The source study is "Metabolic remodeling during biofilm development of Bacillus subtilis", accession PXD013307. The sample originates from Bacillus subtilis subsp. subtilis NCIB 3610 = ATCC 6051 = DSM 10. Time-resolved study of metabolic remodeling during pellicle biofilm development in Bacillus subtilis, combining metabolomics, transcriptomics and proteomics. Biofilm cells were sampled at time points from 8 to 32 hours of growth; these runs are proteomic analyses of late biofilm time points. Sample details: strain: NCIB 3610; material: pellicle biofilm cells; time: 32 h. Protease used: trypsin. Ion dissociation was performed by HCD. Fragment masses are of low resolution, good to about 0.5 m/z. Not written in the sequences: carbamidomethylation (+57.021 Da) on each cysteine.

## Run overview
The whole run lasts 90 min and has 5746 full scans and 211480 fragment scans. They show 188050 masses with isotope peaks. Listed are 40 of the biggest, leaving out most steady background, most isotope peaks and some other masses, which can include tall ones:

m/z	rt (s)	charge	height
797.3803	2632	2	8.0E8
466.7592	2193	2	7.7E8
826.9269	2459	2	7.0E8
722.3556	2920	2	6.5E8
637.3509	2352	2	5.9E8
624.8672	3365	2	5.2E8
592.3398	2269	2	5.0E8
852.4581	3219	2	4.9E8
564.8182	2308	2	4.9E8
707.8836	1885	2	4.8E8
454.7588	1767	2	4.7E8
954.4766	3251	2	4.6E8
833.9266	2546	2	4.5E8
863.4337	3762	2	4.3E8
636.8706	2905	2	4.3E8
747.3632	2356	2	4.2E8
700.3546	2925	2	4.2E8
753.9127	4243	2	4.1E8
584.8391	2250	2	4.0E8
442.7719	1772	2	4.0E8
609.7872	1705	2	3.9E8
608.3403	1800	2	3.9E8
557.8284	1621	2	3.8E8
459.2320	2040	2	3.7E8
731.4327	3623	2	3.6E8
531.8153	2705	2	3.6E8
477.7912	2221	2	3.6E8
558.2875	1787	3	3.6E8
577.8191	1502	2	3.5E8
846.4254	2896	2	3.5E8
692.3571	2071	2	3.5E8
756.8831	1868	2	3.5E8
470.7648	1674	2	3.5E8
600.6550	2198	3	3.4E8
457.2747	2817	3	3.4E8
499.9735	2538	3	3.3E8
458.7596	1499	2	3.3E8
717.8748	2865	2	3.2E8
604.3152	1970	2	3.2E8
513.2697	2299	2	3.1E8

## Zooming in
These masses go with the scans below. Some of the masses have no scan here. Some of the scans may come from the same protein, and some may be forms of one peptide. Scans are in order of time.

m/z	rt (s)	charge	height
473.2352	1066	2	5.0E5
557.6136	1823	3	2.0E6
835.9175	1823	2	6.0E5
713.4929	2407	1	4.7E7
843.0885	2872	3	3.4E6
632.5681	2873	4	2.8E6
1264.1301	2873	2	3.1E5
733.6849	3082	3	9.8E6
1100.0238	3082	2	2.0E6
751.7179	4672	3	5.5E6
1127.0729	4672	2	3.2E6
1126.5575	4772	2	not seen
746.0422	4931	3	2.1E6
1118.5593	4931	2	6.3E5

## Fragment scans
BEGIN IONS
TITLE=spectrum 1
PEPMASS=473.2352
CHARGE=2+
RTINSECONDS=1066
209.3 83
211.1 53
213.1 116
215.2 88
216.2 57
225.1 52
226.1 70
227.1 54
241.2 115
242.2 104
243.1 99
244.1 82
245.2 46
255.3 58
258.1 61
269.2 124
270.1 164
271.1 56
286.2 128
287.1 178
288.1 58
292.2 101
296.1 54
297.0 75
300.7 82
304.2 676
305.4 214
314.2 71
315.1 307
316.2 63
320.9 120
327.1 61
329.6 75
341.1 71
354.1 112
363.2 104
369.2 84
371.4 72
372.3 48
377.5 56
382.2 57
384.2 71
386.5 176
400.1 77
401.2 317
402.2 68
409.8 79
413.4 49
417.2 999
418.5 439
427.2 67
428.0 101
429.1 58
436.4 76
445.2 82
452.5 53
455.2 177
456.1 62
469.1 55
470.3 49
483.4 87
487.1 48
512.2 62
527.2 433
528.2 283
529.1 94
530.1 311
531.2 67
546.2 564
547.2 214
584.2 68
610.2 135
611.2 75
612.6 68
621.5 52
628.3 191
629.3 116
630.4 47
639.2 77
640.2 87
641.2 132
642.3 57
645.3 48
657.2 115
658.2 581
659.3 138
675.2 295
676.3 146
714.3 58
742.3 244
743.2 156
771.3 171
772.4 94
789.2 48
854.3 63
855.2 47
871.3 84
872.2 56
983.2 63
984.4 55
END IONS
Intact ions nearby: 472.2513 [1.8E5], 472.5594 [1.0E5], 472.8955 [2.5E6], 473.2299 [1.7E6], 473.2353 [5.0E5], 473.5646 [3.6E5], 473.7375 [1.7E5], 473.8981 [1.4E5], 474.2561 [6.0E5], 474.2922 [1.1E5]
Annotation:
y2 304.2
y3 401.2
y4 530.1
y5 658.2
b3 288.1
b6 642.3
y4-H2O 512.2
b3-H2O 270.1
b5-H2O 527.2
b7 or y6 771.3
y3 isotope 402.2
y4 isotope 531.2
y5 isotope 659.3
Sequence: SSIQEPER
Match confidence: very high, 99%
Protein: Oxaloacetate tautomerase YisK (yisK, O06724)

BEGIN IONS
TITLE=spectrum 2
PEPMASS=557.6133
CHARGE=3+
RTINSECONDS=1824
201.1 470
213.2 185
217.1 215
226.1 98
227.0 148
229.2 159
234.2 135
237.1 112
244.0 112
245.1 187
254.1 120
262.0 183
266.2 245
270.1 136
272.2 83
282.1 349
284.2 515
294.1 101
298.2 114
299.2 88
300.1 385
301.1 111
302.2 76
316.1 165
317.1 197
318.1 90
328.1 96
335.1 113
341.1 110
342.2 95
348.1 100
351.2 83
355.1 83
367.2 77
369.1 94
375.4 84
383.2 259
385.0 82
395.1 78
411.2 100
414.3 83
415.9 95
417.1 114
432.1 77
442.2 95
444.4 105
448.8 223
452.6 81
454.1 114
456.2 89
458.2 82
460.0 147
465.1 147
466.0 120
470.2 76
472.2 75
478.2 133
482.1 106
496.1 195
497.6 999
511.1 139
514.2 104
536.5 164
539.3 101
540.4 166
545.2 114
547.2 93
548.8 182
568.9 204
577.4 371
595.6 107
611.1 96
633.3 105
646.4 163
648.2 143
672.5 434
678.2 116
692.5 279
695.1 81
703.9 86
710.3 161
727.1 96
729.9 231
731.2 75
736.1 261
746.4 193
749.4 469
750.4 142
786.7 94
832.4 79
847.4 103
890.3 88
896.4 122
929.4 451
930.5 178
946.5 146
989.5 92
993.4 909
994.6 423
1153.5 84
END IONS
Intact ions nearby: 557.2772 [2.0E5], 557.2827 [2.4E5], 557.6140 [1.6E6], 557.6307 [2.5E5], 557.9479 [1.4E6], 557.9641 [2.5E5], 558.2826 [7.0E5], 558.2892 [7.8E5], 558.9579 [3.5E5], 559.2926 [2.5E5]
Annotation:
y2 284.2
y3 383.2
y4 496.1
y6 692.5
y7 749.4
y7++ 375.4
y8 896.4
y8++ 448.8
y9 993.4
y9++ 497.6
y10 1153.5
y13++ 736.1
b2 201.1
b3 316.1
b4 417.1
y4-H2O 478.2
y10++ or y5-H2O 577.4
b6 or y12++ 678.2
y7 isotope 750.4
y9 isotope 994.6
Sequence: SLDTTCPM[Oxidation]GPVLVHK
Match confidence: very high, 99%
Protein: Oxaloacetate tautomerase YisK (yisK, O06724)

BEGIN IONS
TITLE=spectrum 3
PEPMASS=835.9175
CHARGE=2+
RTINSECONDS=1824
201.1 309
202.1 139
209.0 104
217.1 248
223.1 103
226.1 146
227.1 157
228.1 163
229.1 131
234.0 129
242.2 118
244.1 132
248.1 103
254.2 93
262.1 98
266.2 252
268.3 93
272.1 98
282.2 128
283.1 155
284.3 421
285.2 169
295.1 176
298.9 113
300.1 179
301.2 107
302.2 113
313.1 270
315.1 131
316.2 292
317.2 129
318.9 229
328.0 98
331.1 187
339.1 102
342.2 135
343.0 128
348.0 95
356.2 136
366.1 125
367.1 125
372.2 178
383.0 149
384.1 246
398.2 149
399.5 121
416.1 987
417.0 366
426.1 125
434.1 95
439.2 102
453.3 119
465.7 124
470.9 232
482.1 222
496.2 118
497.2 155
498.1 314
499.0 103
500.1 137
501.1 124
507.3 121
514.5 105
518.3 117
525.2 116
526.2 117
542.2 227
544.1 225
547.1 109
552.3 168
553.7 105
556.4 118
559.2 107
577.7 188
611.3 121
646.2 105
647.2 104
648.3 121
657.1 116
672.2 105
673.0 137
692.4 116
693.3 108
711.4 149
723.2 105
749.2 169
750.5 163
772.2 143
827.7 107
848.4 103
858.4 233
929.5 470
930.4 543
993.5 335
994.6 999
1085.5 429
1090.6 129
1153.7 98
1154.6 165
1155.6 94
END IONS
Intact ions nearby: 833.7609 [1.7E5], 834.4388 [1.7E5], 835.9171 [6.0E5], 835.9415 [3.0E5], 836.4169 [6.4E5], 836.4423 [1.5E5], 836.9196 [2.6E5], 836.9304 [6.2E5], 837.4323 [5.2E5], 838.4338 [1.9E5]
Same neutral mass as scan 2, in a different charge state and at about the same time. Shared peaks include scan 2's b2, b3, y2, y4, y6, y9 and y10.
Annotation:
y2 284.3
y4 496.2
y6 692.4
y9 993.5
y10 1153.7
b2 201.1
b3 316.2
b5 518.3
b5-H2O 500.1
Sequence: SLDTTCPM[Oxidation]GPVLVHK
Match confidence: high, 90%
Protein: Oxaloacetate tautomerase YisK (yisK, O06724)

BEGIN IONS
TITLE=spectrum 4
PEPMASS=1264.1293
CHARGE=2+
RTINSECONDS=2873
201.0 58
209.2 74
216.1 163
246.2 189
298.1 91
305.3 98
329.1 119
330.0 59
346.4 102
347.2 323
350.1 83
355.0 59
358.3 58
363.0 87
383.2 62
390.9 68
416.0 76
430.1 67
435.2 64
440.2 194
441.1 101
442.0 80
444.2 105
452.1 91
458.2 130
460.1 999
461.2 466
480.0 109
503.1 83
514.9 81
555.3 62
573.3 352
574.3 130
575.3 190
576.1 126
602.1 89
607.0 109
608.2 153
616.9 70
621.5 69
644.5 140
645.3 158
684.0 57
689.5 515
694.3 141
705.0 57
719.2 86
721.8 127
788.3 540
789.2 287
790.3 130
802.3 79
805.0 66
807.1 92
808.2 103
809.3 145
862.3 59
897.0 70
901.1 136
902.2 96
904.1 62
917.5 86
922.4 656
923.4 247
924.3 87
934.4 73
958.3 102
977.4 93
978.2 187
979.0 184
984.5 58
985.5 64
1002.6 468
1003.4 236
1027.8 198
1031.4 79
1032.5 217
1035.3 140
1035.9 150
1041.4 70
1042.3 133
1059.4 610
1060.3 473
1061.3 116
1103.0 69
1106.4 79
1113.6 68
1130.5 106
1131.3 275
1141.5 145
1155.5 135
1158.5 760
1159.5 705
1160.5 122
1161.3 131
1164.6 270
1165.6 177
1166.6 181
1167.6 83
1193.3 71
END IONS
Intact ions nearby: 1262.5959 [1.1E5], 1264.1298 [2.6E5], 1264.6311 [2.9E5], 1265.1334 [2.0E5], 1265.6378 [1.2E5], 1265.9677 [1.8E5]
Annotation:
y2 246.2
y3 347.2
y4 460.1
y5 575.3
y6 689.5
y7 788.3
y9 1002.6
y17++ 978.2
b2 201.0
b4 458.2
b5 573.3
b8 922.4
b9 1059.4
b10 1158.5
y9-H2O 984.5
y9-NH3 985.5
b4-H2O 440.2
b5-H2O 555.3
b9-H2O 1041.4
b10-NH3 1141.5
a9 1031.4
a10 1130.5
b5 isotope 574.3
y7 isotope 789.2
b8 isotope 923.4
y9 isotope 1003.4
b9 isotope 1060.3
b10 isotope 1159.5
Sequence: ISKEDAYDHVFGYTIVNDITAR
Match confidence: very high, 99%
Protein: Oxaloacetate tautomerase YisK (yisK, O06724)

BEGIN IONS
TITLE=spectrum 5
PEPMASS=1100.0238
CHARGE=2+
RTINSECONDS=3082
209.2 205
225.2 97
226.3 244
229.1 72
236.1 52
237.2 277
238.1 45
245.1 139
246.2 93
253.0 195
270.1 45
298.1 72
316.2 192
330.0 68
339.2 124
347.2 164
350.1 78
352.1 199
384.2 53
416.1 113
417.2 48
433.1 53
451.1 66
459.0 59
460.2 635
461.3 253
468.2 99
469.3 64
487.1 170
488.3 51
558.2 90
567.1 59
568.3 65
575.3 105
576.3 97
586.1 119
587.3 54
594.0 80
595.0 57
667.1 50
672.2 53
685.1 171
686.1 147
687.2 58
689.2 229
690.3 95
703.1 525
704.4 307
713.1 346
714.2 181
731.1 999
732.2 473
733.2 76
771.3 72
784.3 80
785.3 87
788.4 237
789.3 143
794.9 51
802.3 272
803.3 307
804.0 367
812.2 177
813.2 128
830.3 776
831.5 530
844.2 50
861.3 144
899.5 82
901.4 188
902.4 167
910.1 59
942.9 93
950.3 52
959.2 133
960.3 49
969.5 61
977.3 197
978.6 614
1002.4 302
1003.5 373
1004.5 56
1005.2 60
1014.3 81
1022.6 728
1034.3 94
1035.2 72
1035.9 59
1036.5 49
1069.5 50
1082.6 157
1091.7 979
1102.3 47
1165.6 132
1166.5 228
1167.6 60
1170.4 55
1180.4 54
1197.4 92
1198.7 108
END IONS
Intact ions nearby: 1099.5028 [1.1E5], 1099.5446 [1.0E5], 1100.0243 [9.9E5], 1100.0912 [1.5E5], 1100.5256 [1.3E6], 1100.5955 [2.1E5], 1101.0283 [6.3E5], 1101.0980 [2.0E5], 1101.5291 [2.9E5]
Relative to scan 4, this peptide measures about 328.21 Da lighter. The peaks in common include scan 4's y3, y4, y5, y6, y7 and y9. Shifted by that mass: that scan's b5 to 245.1 (b2 here), b8 to 594.0 (b5 here), b9 to 731.1 (b6 here), b10 to 830.3 (b7 here).
Annotation:
y3 347.2
y4 460.2
y5 575.3
y6 689.2
y7 788.4
y8 901.4
y9 1002.4
y10 1165.6
y14++ 803.3
b2 245.1
b3 316.2
b5 594.0
b6 731.1
b7 830.3
b8 977.3
b9 1034.3
b10 1197.4
y2-NH3 229.1
y6-NH3 672.2
y7-NH3 771.3
b3-H2O 298.1
b6-H2O 713.1
b7-H2O 812.2
b8-H2O 959.2
a4 451.1
a7 802.3
y4 isotope 461.3
y6 isotope 690.3
b6-H2O isotope 714.2
b6 isotope 732.2
y7 isotope 789.3
b9 isotope 1035.2
Sequence: EDAYDHVFGYTIVNDITAR
Match confidence: very high, 99%
Protein: Oxaloacetate tautomerase YisK (yisK, O06724)

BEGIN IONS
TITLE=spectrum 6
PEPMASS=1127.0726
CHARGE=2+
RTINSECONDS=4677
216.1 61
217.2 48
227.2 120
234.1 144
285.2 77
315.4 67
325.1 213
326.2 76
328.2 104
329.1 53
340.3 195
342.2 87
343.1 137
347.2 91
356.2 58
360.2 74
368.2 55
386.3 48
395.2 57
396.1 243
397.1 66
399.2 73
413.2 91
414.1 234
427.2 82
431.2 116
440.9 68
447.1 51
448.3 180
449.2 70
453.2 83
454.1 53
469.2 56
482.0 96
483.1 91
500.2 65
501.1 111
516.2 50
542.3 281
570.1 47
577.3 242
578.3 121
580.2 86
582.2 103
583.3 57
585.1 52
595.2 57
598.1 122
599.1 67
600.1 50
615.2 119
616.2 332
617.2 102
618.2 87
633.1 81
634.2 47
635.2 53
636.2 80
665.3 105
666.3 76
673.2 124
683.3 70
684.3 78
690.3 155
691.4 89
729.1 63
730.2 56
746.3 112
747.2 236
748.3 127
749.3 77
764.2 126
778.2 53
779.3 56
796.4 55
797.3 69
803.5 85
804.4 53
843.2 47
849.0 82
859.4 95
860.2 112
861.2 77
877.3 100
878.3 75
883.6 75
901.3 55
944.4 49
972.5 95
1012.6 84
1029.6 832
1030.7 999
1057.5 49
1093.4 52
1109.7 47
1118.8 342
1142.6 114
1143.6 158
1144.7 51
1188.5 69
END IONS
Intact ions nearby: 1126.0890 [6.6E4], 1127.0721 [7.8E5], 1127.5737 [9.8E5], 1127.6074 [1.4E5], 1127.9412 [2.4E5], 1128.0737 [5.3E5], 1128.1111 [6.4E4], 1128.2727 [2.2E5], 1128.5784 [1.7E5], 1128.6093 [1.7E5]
Annotation:
y2 234.1
y3 347.2
y4 448.3
y5 577.3
y6 690.3
y7 803.5
y9 1029.6
y10 1142.6
b4 360.2
b7 633.1
b8 764.2
b9 877.3
b4-H2O 342.2
b4-NH3 343.1
b5-H2O 413.2
b5-NH3 414.1
b6-H2O 500.2
b6-NH3 501.1
b7-H2O 615.2
b7-NH3 616.2
b8-H2O 746.3
b8-NH3 747.2
b9-NH3 860.2
b11-H2O 1093.4
b5 or y4-NH3 431.2
b9-H2O or y15-H2O++ 859.4
y4 isotope 449.2
y5 isotope 578.3
b7-NH3 isotope 617.2
y6 isotope 691.4
b8-NH3 isotope 748.3
y7 isotope 804.4
b9-NH3 isotope 861.2
Sequence: QSGSASDMIFSIPELIETLSK
Match confidence: very high, 99%
Protein: Oxaloacetate tautomerase YisK (yisK, O06724)

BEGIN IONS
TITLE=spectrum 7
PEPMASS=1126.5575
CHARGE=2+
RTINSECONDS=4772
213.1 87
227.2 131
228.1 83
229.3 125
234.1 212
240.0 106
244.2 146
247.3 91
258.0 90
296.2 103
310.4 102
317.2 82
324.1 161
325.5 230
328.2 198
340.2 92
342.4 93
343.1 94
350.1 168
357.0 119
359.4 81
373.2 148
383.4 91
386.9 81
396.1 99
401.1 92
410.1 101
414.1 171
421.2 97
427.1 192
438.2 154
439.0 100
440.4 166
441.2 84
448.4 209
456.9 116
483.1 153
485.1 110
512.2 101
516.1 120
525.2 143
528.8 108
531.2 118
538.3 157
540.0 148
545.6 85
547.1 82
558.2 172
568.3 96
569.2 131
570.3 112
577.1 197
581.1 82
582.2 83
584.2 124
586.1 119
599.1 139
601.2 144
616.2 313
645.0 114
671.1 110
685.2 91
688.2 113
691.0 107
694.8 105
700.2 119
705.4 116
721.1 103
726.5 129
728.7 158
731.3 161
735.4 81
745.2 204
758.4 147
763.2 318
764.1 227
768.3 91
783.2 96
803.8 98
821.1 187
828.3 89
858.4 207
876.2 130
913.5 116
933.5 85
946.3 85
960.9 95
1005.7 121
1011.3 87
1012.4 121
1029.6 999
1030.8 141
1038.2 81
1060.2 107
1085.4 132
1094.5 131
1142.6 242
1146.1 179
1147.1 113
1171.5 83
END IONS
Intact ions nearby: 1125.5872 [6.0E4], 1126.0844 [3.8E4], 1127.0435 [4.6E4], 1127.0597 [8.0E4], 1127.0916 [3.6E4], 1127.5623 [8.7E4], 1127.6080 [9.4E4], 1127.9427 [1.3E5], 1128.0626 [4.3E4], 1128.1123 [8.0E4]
Compared with scan 6, this peptide measures about 1.03 Da lighter. Recurring here: that scan's y2, y9 and y10.
Annotation:
y2 234.1
y9 1029.6
y10 1142.6
b4 343.1
b5 414.1
b7 616.2
b8 763.2
b5-H2O 396.1
b6-H2O 483.1
b7-NH3 599.1
b8-H2O 745.2
b9-H2O 858.4
y9 isotope 1030.8
Sequence: [Gln->pyro-Glu]-QSGSASDM[Oxidation]IFSIPELIETLSK
Match confidence: very high, 99%
Protein: Oxaloacetate tautomerase YisK (yisK, O06724)

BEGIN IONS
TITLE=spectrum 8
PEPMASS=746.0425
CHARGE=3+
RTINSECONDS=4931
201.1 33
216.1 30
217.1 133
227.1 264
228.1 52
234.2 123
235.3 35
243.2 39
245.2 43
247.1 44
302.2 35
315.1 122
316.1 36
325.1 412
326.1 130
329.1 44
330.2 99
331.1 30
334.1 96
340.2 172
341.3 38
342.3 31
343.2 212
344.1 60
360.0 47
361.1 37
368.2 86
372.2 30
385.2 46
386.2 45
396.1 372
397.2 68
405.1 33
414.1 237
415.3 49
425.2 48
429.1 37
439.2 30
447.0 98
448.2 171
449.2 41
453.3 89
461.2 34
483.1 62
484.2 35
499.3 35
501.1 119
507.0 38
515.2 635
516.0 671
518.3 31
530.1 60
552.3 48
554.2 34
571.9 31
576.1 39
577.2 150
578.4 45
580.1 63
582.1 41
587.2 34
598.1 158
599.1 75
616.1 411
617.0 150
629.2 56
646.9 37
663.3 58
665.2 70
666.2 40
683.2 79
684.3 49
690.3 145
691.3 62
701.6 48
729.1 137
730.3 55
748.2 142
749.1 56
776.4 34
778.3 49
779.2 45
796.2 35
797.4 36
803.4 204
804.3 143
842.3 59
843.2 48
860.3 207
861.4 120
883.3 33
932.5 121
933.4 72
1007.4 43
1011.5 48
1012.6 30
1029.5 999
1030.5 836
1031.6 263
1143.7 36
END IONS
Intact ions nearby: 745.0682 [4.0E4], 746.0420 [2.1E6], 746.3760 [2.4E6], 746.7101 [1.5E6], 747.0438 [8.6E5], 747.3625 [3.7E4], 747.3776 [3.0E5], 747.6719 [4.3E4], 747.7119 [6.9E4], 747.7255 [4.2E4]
Against scan 7, this peptide measures about 15.99 Da lighter. Recurring here: that scan's b4, b5, b7, y2 and y9.
Annotation:
y2 234.2
y4 448.2
y5 577.2
y6 690.3
y7 803.4
y8 932.5
y9 1029.5
y9++ 515.2
b4 343.2
b5 414.1
b6 501.1
b7 616.1
b9 860.3
b10 1007.4
y2-NH3 217.1
y3-H2O 329.1
y3-NH3 330.2
b4-H2O 325.1
b5-H2O 396.1
b7-H2O 598.1
b8-H2O 729.1
b5 isotope 415.3
y4 isotope 449.2
y5 isotope 578.4
b7 isotope 617.0
y6 isotope 691.3
b8-H2O isotope 730.3
b9 isotope 861.4
y8 isotope 933.4
Sequence: [Gln->pyro-Glu]-QSGSASDMIFSIPELIETLSK
Match confidence: very high, 99%
Protein: Oxaloacetate tautomerase YisK (yisK, O06724)

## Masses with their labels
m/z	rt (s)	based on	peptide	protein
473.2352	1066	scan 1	SSIQEPER	yisK
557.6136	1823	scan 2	SLDTTCPM[Oxidation]GPVLVHK	yisK
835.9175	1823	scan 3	SLDTTCPM[Oxidation]GPVLVHK	yisK
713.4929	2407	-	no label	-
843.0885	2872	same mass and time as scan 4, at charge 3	ISKEDAYDHVFGYTIVNDITAR	yisK
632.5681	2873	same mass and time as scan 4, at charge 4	ISKEDAYDHVFGYTIVNDITAR	yisK
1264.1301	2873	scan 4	ISKEDAYDHVFGYTIVNDITAR	yisK
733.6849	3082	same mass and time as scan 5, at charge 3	EDAYDHVFGYTIVNDITAR	yisK
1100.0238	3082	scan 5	EDAYDHVFGYTIVNDITAR	yisK
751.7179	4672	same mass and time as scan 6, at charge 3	QSGSASDMIFSIPELIETLSK	yisK
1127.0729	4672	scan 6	QSGSASDMIFSIPELIETLSK	yisK
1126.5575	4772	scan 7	[Gln->pyro-Glu]-QSGSASDM[Oxidation]IFSIPELIETLSK	yisK
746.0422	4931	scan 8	[Gln->pyro-Glu]-QSGSASDMIFSIPELIETLSK	yisK
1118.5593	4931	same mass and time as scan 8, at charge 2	[Gln->pyro-Glu]-QSGSASDMIFSIPELIETLSK	yisK

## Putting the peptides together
- Scans 1, 2, 3, 4, 5, 6, 7 and 8: 5 peptides of Oxaloacetate tautomerase YisK (yisK, O06724). These scans cover residues 162-183, 197-219 and 232-252 of its 301 residues.